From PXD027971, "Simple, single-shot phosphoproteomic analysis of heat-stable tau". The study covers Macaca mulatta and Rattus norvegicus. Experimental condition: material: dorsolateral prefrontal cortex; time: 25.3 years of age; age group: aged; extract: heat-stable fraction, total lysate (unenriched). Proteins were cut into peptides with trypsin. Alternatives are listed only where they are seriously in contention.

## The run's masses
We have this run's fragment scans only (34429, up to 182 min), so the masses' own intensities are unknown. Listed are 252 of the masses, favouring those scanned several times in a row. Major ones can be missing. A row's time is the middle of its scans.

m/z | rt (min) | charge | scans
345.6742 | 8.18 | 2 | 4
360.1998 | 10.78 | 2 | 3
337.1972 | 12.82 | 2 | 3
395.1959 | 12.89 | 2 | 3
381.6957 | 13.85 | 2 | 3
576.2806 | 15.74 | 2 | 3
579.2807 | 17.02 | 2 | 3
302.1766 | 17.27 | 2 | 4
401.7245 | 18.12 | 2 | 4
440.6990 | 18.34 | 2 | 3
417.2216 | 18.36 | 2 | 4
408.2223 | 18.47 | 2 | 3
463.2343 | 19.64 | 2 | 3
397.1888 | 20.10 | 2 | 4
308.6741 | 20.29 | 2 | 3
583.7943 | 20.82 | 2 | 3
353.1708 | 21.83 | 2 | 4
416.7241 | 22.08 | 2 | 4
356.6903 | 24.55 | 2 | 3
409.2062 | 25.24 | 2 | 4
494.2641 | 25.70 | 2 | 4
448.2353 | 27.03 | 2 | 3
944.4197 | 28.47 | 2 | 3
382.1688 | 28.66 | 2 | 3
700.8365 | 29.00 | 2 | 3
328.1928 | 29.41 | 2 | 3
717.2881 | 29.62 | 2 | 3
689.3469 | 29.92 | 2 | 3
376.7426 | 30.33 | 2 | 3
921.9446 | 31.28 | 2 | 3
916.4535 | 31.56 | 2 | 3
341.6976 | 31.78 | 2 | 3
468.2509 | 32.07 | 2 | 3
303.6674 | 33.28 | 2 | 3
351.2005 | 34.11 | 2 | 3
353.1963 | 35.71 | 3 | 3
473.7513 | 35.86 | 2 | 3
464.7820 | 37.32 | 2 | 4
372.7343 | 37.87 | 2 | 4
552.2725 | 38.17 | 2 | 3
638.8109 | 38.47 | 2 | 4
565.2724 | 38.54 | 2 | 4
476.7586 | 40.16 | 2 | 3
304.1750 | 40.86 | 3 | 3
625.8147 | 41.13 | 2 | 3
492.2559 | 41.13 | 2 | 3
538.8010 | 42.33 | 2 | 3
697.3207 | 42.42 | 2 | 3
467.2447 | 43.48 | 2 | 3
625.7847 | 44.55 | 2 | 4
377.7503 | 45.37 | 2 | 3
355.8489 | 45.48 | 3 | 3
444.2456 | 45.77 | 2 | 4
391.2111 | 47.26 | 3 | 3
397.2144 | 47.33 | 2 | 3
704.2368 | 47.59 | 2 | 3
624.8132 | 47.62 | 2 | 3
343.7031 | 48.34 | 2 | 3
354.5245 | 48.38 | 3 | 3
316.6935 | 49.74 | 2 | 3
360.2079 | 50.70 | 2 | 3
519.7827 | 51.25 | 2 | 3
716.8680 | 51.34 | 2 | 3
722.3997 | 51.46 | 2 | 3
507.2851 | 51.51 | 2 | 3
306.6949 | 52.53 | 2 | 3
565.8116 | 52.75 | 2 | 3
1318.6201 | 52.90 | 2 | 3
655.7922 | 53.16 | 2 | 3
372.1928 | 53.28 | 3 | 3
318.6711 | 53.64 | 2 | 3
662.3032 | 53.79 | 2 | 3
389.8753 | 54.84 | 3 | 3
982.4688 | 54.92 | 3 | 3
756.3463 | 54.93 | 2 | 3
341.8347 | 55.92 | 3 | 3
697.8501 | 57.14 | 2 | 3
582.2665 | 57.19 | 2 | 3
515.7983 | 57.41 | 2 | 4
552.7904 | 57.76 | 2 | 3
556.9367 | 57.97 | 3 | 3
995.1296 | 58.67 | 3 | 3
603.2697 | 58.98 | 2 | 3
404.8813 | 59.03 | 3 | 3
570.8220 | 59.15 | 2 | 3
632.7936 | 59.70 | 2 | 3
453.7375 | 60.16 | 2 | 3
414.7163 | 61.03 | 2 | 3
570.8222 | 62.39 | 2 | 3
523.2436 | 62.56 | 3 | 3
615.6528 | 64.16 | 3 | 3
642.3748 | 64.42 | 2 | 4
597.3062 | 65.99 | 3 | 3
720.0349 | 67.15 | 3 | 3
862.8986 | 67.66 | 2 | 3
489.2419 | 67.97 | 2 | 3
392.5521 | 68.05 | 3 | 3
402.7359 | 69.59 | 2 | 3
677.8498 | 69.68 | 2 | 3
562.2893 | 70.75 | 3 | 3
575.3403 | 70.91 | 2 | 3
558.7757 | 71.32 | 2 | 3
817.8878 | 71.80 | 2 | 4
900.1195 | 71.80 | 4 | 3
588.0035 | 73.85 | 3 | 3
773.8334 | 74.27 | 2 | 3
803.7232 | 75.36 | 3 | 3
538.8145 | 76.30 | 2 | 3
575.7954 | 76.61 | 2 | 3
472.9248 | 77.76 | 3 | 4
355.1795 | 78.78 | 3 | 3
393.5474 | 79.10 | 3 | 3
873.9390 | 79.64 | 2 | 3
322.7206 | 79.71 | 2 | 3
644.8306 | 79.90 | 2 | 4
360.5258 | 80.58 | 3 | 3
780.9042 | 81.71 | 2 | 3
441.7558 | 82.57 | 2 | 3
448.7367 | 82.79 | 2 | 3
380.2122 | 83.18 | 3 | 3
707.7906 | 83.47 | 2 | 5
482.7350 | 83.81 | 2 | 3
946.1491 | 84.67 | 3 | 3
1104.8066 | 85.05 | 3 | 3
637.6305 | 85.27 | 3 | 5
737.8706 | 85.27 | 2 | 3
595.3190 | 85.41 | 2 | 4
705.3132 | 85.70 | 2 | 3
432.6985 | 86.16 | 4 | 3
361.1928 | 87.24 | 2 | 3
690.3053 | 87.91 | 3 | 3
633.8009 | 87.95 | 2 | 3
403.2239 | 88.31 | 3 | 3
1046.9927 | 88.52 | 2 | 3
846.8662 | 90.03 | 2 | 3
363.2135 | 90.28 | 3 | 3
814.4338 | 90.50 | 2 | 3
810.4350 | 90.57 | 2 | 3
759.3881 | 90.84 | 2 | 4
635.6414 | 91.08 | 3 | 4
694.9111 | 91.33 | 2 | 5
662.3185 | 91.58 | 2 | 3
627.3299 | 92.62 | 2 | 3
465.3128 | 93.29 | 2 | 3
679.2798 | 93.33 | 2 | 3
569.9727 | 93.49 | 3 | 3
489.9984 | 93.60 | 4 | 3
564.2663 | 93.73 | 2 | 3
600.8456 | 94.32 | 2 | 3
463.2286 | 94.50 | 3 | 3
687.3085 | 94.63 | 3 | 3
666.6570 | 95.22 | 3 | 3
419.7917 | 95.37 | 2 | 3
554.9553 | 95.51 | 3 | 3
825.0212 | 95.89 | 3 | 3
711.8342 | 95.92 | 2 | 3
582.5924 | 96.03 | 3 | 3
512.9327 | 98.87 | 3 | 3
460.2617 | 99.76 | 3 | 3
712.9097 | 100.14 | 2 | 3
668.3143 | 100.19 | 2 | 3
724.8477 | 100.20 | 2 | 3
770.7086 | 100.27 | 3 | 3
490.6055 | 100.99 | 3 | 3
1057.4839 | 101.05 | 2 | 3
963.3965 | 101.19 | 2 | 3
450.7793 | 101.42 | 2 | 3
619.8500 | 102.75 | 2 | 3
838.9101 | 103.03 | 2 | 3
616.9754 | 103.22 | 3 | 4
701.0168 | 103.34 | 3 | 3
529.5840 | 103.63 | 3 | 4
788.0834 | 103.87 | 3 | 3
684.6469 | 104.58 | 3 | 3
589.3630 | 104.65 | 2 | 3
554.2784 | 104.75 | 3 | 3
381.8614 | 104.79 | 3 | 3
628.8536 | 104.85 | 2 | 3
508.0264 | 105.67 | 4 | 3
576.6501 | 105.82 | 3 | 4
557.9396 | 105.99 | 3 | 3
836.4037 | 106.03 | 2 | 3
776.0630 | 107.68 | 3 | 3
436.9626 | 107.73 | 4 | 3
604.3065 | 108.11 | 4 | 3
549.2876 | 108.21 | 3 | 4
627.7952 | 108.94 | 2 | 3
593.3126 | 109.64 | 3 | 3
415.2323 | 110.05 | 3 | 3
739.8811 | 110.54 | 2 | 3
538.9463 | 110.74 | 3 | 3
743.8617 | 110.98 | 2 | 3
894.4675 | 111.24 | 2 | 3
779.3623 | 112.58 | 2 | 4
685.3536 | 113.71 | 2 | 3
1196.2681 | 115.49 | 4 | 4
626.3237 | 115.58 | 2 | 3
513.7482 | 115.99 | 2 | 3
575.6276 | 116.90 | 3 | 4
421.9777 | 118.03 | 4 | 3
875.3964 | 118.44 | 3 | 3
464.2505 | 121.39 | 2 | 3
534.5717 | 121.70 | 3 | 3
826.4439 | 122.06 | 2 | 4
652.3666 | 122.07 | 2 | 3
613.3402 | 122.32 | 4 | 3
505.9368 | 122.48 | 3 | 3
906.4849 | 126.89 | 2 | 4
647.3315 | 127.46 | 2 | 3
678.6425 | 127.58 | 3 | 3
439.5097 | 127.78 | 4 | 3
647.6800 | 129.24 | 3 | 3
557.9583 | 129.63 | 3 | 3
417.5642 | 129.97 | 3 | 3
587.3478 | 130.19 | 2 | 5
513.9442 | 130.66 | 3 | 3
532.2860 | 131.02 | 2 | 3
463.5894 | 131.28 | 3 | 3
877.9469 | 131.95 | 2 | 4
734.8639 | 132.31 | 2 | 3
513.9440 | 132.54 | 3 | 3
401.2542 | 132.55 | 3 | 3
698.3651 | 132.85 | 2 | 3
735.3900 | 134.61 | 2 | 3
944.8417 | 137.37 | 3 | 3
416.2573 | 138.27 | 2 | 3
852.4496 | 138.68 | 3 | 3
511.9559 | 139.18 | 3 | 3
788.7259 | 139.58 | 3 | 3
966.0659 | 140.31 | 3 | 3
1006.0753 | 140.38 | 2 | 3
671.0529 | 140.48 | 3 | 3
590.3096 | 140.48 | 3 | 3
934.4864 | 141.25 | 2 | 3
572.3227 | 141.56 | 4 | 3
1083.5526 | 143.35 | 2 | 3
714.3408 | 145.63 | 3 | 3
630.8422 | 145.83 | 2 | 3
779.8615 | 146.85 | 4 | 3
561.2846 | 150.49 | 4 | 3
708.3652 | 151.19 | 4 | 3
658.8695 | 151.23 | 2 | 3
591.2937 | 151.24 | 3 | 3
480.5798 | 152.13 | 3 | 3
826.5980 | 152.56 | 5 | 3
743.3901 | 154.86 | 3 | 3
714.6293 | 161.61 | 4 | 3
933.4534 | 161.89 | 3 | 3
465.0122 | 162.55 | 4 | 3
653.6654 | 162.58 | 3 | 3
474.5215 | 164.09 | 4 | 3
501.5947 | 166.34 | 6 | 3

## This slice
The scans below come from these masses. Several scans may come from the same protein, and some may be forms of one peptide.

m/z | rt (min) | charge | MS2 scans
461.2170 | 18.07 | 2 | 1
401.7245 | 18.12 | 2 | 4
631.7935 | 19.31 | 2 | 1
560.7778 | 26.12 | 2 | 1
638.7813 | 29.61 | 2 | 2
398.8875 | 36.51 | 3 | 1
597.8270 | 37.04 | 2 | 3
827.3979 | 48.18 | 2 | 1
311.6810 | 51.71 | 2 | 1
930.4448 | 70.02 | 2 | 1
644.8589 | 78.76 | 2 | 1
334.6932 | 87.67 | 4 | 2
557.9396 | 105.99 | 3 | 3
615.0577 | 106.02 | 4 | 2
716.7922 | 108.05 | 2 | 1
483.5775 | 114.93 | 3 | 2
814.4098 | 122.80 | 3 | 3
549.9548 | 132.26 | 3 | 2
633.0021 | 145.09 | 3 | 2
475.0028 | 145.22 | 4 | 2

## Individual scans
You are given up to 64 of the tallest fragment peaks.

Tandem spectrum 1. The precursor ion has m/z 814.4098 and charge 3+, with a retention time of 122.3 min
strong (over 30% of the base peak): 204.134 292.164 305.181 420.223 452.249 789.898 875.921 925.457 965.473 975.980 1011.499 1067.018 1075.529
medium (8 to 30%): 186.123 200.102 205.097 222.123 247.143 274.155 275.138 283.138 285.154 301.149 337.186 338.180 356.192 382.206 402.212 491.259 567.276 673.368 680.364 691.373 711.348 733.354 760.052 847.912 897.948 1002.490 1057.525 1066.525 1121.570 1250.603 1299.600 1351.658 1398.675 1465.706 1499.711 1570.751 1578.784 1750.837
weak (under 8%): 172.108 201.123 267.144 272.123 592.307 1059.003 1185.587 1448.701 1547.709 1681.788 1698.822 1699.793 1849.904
Proposed sequence: YKQATVGDINTERPGMLDFTGK (very high)
Annotation: 292.16 is b2, 1011.50 is y19++, 420.22 is b3, 452.25 is y4, 1067.02 is y20-NH3++, 875.92 is y16++, 975.98 is y18++, 204.13 is y2, 1075.53 is y20++, 305.18 is y3, 789.90 is y14++, 965.47 is y9, 925.46 is y17++, 1750.84 is y16, 1465.71 is y13, 275.14 is b2-NH3, 1066.53 is y20-H2O++, 491.26 is b4, 567.28 is y5, 1351.66 is y12, 200.10 is internal QA, 283.14 is internal QAT-H2O, 186.12 is y2-H2O, 1578.78 is y14, 1121.57 is y10, 301.15 is internal QAT, 691.37 is b6, 402.21 is b3-H2O, 760.05 is y21+++, 1002.49 is y19-H2O++, 337.19 is b6-H2O++, 274.16 is b2-H2O, 673.37 is b6-H2O, 733.35 is y13++, 680.36 is y6, 201.12 is internal TV, 592.31 is b5, 272.12 is internal VGD, 172.11 is internal QA-CO, 1849.90 is y17

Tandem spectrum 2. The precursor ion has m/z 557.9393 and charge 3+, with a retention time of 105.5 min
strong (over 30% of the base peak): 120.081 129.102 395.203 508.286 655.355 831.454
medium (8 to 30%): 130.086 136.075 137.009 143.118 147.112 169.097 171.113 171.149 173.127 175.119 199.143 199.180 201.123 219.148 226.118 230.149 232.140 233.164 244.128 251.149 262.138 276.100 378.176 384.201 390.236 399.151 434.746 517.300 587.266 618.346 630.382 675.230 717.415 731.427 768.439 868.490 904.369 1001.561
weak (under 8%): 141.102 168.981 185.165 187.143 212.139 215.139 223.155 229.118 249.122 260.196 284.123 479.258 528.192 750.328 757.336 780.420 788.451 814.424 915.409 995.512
Proposed sequence: TKPADDEM[Oxidation]LFIYGR (very high)
Annotation: 120.08 is imm. F, 508.29 is y4, 655.36 is y5, 395.20 is y3, 768.44 is y6, 175.12 is y1, 230.15 is b2, 399.15 is internal PADD, 136.08 is imm. Y, 904.37 is b8, 675.23 is internal PADDEM[Oxidation], 378.18 is y3-NH3, 232.14 is y2, 757.34 is b7, 212.14 is b2-H2O, 284.12 is internal PAD, 528.19 is internal PADDE
Likely also present: LGINSLQELK (2+), giving 147.11 is y1, 171.11 is b2, 260.20 is y2, 517.30 is y4, 630.38 is y5, 717.42 is y6, 831.45 is y7, 1001.56 is y9

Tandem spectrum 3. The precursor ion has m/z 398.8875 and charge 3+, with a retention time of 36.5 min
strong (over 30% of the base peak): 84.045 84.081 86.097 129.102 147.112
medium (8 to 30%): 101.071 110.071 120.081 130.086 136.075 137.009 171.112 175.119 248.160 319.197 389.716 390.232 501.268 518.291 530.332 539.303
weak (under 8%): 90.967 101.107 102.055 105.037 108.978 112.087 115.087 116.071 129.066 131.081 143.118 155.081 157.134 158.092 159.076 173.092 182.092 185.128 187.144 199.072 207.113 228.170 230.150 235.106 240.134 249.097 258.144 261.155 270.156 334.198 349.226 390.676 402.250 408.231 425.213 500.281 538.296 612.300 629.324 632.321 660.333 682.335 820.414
Proposed sequence: VKFSSQQAATK (very high)
Annotation: 129.10 is y1-H2O, 84.08 is imm. K-NH3, 84.05 is imm. Q-NH3, 147.11 is y1, 120.08 is imm. F, 390.23 is y4, 130.09 is y1-NH3, 248.16 is y2, 319.20 is y3, 101.07 is imm. Q, 501.27 is y5-NH3, 518.29 is y5, 660.33 is b6-NH3, 228.17 is b2, 230.15 is y2-H2O, 101.11 is imm. K, 629.32 is y6-NH3, 116.07 is y2-NH3++, 500.28 is y5-H2O, 820.41 is y8

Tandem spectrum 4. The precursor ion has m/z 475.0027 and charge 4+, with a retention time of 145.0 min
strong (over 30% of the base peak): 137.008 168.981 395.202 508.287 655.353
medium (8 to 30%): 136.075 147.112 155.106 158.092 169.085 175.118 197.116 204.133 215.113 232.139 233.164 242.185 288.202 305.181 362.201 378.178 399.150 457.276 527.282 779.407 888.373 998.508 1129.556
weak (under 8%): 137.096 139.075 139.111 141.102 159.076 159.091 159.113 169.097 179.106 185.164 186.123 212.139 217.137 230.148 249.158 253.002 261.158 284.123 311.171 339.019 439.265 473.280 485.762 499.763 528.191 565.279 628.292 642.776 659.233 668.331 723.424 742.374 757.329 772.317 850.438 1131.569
Against scan 2, the neutral mass is about 225.19 Da heavier. The peaks in common include that scan's y1, y2, y3, y4 and y5. Moved by the same mass: that scan's b8 to 1129.56 (b10 here).
Proposed sequence: LKTKPADDEMLFIYGR (very high)
Annotation: 395.20 is y3, 508.29 is y4, 655.35 is y5, 175.12 is y1, 136.08 is imm. Y, 998.51 is b9, 1129.56 is b10, 232.14 is y2, 233.16 is internal LF-CO, 378.18 is y3-NH3, 399.15 is internal PADD, 215.11 is y2-NH3, 158.09 is y1-NH3, 242.19 is b2, 261.16 is internal LF, 499.76 is b9++, 141.10 is internal PA-CO, 169.10 is internal PA, 565.28 is b10++, 230.15 is internal KT, 528.19 is internal PADDE, 212.14 is internal KT-H2O, 284.12 is internal PAD, 659.23 is internal PADDEM

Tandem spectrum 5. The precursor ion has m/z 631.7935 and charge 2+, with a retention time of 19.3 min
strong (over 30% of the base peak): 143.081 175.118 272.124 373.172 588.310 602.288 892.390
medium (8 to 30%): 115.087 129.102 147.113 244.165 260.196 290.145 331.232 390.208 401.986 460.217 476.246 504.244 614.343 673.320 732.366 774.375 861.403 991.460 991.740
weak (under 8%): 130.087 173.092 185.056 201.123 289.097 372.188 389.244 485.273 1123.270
Proposed sequence: AAEVC[Carbamidomethyl]QQSNQK (very high)
Annotation: 892.39 is y7, 143.08 is b2, 272.12 is b3, 129.10 is y1-H2O, 115.09 is a2, 147.11 is y1, 732.37 is y6, 476.25 is y4, 991.46 is y8, 130.09 is y1-NH3, 372.19 is y3-NH3

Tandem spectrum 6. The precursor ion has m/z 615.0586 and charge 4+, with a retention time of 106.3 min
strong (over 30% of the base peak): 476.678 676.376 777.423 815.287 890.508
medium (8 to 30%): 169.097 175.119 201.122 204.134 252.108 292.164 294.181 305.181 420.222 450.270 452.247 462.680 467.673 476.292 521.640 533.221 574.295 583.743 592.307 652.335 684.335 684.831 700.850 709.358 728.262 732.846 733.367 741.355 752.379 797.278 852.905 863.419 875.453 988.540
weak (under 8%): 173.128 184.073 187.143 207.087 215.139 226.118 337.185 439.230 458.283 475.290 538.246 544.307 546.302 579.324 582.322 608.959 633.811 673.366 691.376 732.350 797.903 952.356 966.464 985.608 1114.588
Relative to scan 1, the neutral mass is about 16.00 Da heavier. The peaks in common include that scan's b2, b3, b5, b6, y2, y3 and y4. Moved by the same mass, divided by the ion's charge: scan 1's y13++ to 741.36, y14++ to 797.90.
Proposed sequence: YKQATVGDINTERPGM[Oxidation]LDFTGK (very high)
Annotation: 863.42 is b8, 741.36 is y13++, 709.36 is y13-CH4SO++, 452.25 is y4, 204.13 is y2, 732.85 is y13-NH3++, 305.18 is y3, 684.83 is y12++ 13C, 684.34 is y12++, 592.31 is b5, 652.34 is y12-CH4SO++, 574.30 is b5-H2O, 292.16 is b2, 420.22 is b3, 633.81 is y11++, 337.19 is b6-H2O++, 797.90 is y14++, 732.35 is y13-H2O++, 673.37 is b6-H2O, 691.38 is b6
Likely also present: HNNC[Carbamidomethyl]MASHLTPAVYAR (3+), giving 175.12 is y1, 252.11 is b2, 579.32 is y5, 676.38 is y6, 728.26 is b6, 777.42 is y7, 815.29 is b7, 890.51 is y8

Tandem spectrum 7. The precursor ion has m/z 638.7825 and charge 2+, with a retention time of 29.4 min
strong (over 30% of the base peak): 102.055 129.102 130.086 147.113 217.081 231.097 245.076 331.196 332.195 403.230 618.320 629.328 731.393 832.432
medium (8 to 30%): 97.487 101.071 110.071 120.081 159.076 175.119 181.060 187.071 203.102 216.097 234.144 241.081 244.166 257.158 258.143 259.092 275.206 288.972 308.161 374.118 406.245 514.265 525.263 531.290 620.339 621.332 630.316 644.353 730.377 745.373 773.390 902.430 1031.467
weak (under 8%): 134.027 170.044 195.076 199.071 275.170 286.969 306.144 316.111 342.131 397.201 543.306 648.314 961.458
Proposed sequence: DEEEETHMKK selected as M+1 (very high)
Annotation: 129.10 is y1-H2O, 217.08 is a2, 147.11 is y1, 245.08 is b2, 102.06 is imm. E, 130.09 is y1-NH3, 1031.47 is y8, 902.43 is y7, 773.39 is y6, 374.12 is b3, 406.25 is y3, 644.35 is y5, 110.07 is imm. H, 275.21 is y2, 543.31 is y4, 397.20 is internal HMK

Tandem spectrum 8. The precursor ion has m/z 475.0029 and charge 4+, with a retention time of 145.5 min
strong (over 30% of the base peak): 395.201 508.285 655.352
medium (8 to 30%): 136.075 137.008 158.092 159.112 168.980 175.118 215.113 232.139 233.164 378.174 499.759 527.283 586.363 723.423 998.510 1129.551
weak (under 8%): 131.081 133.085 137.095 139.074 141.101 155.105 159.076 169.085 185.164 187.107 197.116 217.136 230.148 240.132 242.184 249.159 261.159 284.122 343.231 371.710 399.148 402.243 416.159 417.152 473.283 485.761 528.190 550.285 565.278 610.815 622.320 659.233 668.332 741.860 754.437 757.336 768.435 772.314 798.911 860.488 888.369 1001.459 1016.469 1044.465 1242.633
Same precursor as scan 4. The peaks in common include scan 4's b9++, b10, b10++, y1, y2, y3, y4 and y5.
Proposed sequence: LKTKPADDEMLFIYGR (very high)
Annotation: 395.20 is y3, 508.29 is y4, 655.35 is y5, 175.12 is y1, 233.16 is internal LF-CO, 998.51 is b9, 1129.55 is b10, 136.08 is imm. Y, 232.14 is y2, 378.17 is y3-NH3, 499.76 is b9++, 158.09 is y1-NH3, 215.11 is y2-NH3, 242.18 is b2, 261.16 is internal LF, 565.28 is b10++, 230.15 is internal KT, 528.19 is internal PADDE, 659.23 is internal PADDEM, 399.15 is internal PADD, 284.12 is internal PAD, 754.44 is b7, 1242.63 is b11, 768.44 is y6, 343.23 is b3

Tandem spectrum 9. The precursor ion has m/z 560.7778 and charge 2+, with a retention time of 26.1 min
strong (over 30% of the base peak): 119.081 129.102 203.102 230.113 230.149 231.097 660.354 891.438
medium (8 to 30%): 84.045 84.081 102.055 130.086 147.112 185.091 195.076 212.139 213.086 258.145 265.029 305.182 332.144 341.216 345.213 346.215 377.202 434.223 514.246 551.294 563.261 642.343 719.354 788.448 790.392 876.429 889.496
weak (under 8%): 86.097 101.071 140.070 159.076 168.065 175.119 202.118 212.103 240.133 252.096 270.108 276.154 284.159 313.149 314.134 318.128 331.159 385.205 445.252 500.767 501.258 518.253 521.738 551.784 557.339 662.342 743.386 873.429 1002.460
Proposed sequence: TQTAGVEESAK (very high)
Annotation: 129.10 is y1-H2O, 891.44 is y9, 230.11 is b2, 719.35 is y7, 84.08 is imm. K-NH3, 147.11 is y1, 790.39 is y8, 130.09 is y1-NH3, 84.05 is imm. E-H2O, 305.18 is y3, 563.26 is y5, 213.09 is b2-NH3, 102.06 is imm. E, 434.22 is y4, 212.10 is b2-H2O, 331.16 is b3, 202.12 is a2, 314.13 is b3-NH3, 313.15 is b3-H2O, 101.07 is imm. Q, 873.43 is y9-H2O
Likely also present: TETKPSVTEK (2+), giving 231.10 is b2, 276.15 is y2, 332.14 is b3, 377.20 is y3, 660.35 is y6, 743.39 is b7, 788.45 is y7, 889.50 is y8

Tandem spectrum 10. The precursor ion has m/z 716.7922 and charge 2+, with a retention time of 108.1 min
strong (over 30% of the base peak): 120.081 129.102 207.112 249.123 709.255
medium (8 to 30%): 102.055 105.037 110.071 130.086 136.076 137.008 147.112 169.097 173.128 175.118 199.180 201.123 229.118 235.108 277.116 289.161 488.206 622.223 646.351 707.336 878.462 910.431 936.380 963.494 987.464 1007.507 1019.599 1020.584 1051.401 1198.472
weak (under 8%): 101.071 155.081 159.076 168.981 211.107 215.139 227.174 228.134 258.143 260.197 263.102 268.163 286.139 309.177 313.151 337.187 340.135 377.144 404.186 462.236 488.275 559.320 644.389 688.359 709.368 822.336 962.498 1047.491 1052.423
Proposed sequence: SFFDNISCDDNR (very high)
Annotation: 120.08 is imm. F, 709.26 is y6, 207.11 is a2, 235.11 is b2, 289.16 is y2, 1051.40 is y9, 175.12 is y1, 1198.47 is y10, 936.38 is y8, 622.22 is y5, 822.34 is y7, 404.19 is y3, 377.14 is internal FDN

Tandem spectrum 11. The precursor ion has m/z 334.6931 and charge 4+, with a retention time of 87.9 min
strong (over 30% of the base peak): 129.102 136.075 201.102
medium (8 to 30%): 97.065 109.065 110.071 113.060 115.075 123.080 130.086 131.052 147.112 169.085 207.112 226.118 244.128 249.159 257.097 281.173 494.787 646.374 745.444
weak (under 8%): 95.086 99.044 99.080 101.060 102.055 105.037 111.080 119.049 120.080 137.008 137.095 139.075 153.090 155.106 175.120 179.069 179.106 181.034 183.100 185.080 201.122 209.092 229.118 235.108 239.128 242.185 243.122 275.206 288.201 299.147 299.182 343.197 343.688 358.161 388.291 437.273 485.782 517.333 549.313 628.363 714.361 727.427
Proposed sequence: AYIDKVEELKK (very high)
Annotation: 136.08 is imm. Y, 129.10 is y1-H2O, 207.11 is a2, 745.44 is y6, 147.11 is y1, 494.79 is y8++, 646.37 is y5, 130.09 is y1-NH3, 437.27 is y7++, 275.21 is y2, 388.29 is y3, 358.16 is internal VEE, 517.33 is y4, 343.20 is internal DKV, 628.36 is y5-H2O, 102.06 is imm. E, 485.78 is y8-H2O++, 235.11 is b2, 727.43 is y6-H2O

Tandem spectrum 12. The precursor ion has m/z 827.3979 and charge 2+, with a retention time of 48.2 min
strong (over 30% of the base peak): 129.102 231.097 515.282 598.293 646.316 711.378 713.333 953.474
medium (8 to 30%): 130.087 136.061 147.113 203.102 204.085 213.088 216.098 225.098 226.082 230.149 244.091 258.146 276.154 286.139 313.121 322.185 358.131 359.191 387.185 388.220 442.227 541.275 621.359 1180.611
Proposed sequence: TENENLNQIGHQEK (very high)
Annotation: 598.29 is y5, 953.47 is y8, 129.10 is y1-H2O, 711.38 is y6, 646.32 is y11-H2O++, 231.10 is b2, 258.15 is y2-H2O, 203.10 is a2, 226.08 is internal EN-H2O, 541.28 is y4, 1180.61 is y10, 244.09 is internal EN, 147.11 is y1, 276.15 is y2, 387.19 is y3-NH3, 216.10 is internal EN-CO, 213.09 is b2-H2O, 130.09 is y1-NH3

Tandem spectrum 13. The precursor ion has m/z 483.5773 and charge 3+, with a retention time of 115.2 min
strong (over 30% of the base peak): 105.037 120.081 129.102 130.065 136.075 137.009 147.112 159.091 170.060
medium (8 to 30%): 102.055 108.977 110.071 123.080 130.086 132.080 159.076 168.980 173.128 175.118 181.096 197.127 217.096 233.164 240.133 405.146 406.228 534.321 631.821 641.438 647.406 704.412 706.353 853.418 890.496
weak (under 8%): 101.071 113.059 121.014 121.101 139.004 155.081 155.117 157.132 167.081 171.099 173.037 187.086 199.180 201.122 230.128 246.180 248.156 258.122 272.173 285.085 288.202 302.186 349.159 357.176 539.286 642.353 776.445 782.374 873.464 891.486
Proposed sequence: WDAWNELKGTTK (very high)
Annotation: 159.09 is imm. W, 129.10 is y1-H2O, 147.11 is y1, 406.23 is y4, 890.50 is y8, 130.09 is y1-NH3, 647.41 is y6, 534.32 is y5, 102.06 is imm. E, 631.82 is y11++, 357.18 is internal NEL, 776.45 is y7, 248.16 is y2, 873.46 is y8-NH3

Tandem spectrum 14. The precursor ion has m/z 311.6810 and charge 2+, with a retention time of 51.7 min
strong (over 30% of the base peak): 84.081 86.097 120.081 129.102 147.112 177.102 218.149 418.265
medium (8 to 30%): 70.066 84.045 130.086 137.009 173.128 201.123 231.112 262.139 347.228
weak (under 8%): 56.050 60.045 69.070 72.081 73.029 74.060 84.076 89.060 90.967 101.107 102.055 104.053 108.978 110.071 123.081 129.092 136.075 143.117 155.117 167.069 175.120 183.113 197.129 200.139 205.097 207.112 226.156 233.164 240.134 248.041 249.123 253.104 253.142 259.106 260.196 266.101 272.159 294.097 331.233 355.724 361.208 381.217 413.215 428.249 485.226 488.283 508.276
Proposed sequence: not identified

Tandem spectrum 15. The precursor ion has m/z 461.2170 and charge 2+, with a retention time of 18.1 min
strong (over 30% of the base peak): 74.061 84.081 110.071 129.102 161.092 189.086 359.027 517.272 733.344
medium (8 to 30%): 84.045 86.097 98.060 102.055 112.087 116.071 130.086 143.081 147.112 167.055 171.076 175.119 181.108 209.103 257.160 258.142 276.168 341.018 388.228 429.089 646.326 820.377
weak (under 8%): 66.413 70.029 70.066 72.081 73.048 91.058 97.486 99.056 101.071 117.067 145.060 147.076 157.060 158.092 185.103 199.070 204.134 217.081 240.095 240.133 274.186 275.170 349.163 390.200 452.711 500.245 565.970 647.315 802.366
Proposed sequence: TSSEENVR (very high)
Annotation: 733.34 is y6, 161.09 is a2, 74.06 is a1, 517.27 is y4, 189.09 is b2, 175.12 is y1, 820.38 is y7, 171.08 is b2-H2O, 84.05 is imm. E-H2O, 388.23 is y3, 257.16 is y2-NH3, 102.06 is imm. E, 112.09 is imm. R-NH3, 72.08 is imm. V, 274.19 is y2, 802.37 is y7-H2O, 158.09 is y1-NH3, 199.07 is internal SE-H2O, 217.08 is internal SE, 500.25 is y4-NH3

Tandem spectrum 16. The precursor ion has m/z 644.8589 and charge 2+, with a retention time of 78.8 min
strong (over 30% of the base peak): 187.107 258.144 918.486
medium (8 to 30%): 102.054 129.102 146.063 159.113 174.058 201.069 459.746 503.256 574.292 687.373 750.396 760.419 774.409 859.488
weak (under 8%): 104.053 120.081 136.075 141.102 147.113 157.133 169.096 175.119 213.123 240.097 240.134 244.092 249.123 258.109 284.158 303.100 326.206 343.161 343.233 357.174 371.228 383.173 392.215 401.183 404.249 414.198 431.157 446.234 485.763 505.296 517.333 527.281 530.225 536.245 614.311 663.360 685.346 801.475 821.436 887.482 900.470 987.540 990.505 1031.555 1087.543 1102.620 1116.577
Proposed sequence: SVALPASSALSASK (very high)
Annotation: 258.14 is b3, 918.49 is y10, 187.11 is b2, 159.11 is a2, 459.75 is y10++, 750.40 is y8, 129.10 is y1-H2O, 392.22 is y4, 527.28 is internal PASSAL, 343.23 is a4, 900.47 is y10-H2O, 147.11 is y1, 821.44 is y9, 414.20 is internal PASSA, 169.10 is b2-H2O, 505.30 is y5, 343.16 is internal PASS, 371.23 is b4, 663.36 is y7, 240.13 is b3-H2O

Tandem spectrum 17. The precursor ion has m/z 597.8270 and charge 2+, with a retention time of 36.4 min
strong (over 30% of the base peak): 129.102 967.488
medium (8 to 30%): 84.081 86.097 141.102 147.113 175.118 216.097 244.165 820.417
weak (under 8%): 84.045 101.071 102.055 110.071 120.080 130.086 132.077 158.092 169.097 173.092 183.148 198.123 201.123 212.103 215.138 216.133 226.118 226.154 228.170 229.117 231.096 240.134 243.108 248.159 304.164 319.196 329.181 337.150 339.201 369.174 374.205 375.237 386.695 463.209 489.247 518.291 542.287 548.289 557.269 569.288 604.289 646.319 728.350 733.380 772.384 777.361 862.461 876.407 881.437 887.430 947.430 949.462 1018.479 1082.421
The same neutral mass as scan 3, at another charge and at about the same time. Recurring here: that scan's b2, y1, y2, y3, y5 and y8.
Proposed sequence: VKFSSQQAATK (very high)
Annotation: 129.10 is y1-H2O, 967.49 is y9, 84.08 is imm. K-NH3, 820.42 is y8, 147.11 is y1, 228.17 is b2, 548.29 is y10++, 84.05 is imm. Q-NH3, 130.09 is y1-NH3, 375.24 is b3, 248.16 is y2, 949.46 is y9-H2O, 101.07 is imm. Q, 733.38 is y7, 319.20 is y3, 518.29 is y5, 120.08 is imm. F

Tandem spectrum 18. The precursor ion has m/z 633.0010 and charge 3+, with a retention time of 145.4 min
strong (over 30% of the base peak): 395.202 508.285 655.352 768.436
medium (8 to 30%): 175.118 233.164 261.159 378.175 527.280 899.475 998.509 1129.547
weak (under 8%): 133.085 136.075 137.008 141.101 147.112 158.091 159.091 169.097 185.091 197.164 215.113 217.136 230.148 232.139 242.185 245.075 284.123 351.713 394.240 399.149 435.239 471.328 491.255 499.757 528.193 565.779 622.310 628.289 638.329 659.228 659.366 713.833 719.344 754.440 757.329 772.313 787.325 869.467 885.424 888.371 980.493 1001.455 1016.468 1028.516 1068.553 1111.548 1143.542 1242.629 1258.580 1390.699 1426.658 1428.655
The same neutral mass as scan 4, at another charge and at about the same time. Recurring here: scan 4's b9, b9++, b10, y1, y2, y3, y4 and y5.
Proposed sequence: LKTKPADDEMLFIYGR (very high)
Annotation: 655.35 is y5, 508.29 is y4, 768.44 is y6, 395.20 is y3, 1129.55 is b10, 998.51 is b9, 233.16 is internal LF-CO, 899.48 is y7, 261.16 is internal LF, 175.12 is y1, 378.18 is y3-NH3, 1426.66 is y12, 230.15 is internal KT, 232.14 is y2, 242.19 is b2, 399.15 is internal PADD, 136.08 is imm. Y, 528.19 is internal PADDE, 284.12 is internal PAD, 158.09 is y1-NH3, 1242.63 is b11, 1028.52 is y8, 215.11 is y2-NH3, 659.23 is internal PADDEM, 754.44 is b7, 1258.58 is y10, 245.08 is internal DE, 713.83 is y12++, 435.24 is b8++, 869.47 is b8, 1111.55 is b10-H2O, 491.26 is y4-NH3, 169.10 is internal PA, 980.49 is b9-H2O, 499.76 is b9++, 638.33 is y5-NH3, 471.33 is b4, 141.10 is internal PA-CO, 1143.54 is y9

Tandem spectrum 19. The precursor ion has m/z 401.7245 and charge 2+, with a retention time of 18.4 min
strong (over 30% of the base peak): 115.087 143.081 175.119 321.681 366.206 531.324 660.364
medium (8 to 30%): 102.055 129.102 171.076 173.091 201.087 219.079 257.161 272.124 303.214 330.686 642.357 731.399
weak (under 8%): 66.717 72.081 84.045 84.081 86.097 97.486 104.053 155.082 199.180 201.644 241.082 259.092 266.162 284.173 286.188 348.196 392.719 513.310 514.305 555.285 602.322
Proposed sequence: AAEEVKR (moderate)
Annotation: 115.09 is a2, 143.08 is b2, 175.12 is y1, 660.36 is y5, 531.32 is y4, 321.68 is y5-H2O++, 366.21 is y6++, 102.06 is imm. E, 303.21 is y2, 330.69 is y5++, 201.09 is internal AE, 173.09 is internal AE-CO, 642.36 is y5-H2O, 257.16 is y4-H2O++, 272.12 is b3, 731.40 is y6, 84.05 is imm. E-H2O, 513.31 is y4-H2O, 392.72 is precursor-H2O++, 72.08 is imm. V, 259.09 is internal EE, 241.08 is internal EE-H2O, 84.08 is imm. K-NH3, 514.31 is y4-NH3, 266.16 is y4++, 286.19 is y2-NH3

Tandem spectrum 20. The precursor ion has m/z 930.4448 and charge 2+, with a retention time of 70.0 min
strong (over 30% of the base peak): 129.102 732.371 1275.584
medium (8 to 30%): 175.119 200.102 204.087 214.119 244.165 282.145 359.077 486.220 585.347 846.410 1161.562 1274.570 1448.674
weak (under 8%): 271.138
Proposed sequence: VNPTTAN[Deamidated]SDLNPGATQMK (moderate)
Annotation: 732.37 is y7, 129.10 is y1-H2O, 214.12 is b2, 1448.67 is y14, 1161.56 is y11, 846.41 is y8, 486.22 is internal PTTAN[Deamidated]

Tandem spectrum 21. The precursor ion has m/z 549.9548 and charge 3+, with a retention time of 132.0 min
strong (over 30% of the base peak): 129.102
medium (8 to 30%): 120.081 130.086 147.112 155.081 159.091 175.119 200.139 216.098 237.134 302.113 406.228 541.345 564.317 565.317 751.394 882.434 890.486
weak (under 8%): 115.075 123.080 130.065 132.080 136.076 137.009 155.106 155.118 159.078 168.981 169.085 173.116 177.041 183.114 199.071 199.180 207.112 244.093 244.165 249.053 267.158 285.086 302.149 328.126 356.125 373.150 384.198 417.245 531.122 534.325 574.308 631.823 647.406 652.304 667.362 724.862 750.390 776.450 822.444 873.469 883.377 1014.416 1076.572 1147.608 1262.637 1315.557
Relative to scan 13, the neutral mass is about 199.13 Da heavier. Shared peaks include that scan's y1, y4, y5, y6, y7, y8 and y11++.
Proposed sequence: AKWDAWNELKGTTK (very high)
Annotation: 129.10 is y1-H2O, 159.09 is imm. W, 890.49 is y8, 147.11 is y1, 406.23 is y4, 130.09 is y1-NH3, 200.14 is b2, 724.86 is y12++, 647.41 is y6, 373.15 is internal WDA, 534.33 is y5, 631.82 is y11++, 1076.57 is y9, 1147.61 is y10, 776.45 is y7, 183.11 is b2-NH3, 1262.64 is y11, 574.31 is y10++, 873.47 is y8-NH3

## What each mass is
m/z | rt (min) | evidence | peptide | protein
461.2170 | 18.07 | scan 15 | TSSEENVR | GPR158
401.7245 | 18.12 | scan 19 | AAEEVKR (uncertain) | DBI, if the peptide is right
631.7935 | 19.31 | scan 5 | AAEVC[Carbamidomethyl]QQSNQK | GPR158
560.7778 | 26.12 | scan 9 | TQTAGVEESAK | GPR158
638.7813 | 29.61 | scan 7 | DEEEETHMKK selected as M+1 | DBN1
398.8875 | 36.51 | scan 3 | VKFSSQQAATK | PSIP1
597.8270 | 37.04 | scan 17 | VKFSSQQAATK | PSIP1
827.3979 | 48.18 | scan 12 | TENENLNQIGHQEK | GPR158
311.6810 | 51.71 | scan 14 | not assigned | -
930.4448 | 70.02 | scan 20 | VNPTTAN[Deamidated]SDLNPGATQMK (uncertain) | GPR158, if the peptide is right
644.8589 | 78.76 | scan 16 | SVALPASSALSASK | GPR158
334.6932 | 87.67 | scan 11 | AYIDKVEELKK | DBI
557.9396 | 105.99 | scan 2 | TKPADDEM[Oxidation]LFIYGR | DBI
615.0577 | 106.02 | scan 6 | YKQATVGDINTERPGM[Oxidation]LDFTGK | DBI
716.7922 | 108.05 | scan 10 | SFFDNISCDDNR | LSM14A
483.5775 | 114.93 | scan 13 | WDAWNELKGTTK | DBI
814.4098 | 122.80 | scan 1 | YKQATVGDINTERPGMLDFTGK | DBI
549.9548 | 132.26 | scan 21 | AKWDAWNELKGTTK | DBI
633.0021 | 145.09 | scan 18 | LKTKPADDEMLFIYGR | DBI
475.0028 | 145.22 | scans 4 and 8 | LKTKPADDEMLFIYGR | DBI

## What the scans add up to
- Scans 1, 2, 4, 6, 8, 11, 13, 18 and 21: 6 peptides of Acyl-CoA-binding protein (DBI, A0A1D5QGH2). These scans cover residues 76-127 and 133-143 of its 147 residues. Scan 19 may belong here too.
- Scans 5, 9, 12, 15 and 16: 5 peptides of G protein-coupled receptor 158 (GPR158, F7H1N3). These scans cover residues 920-930, 1054-1064, 1129-1142, 1144-1151 and 1186-1199 of its 1214 residues. Scan 20 may belong here too.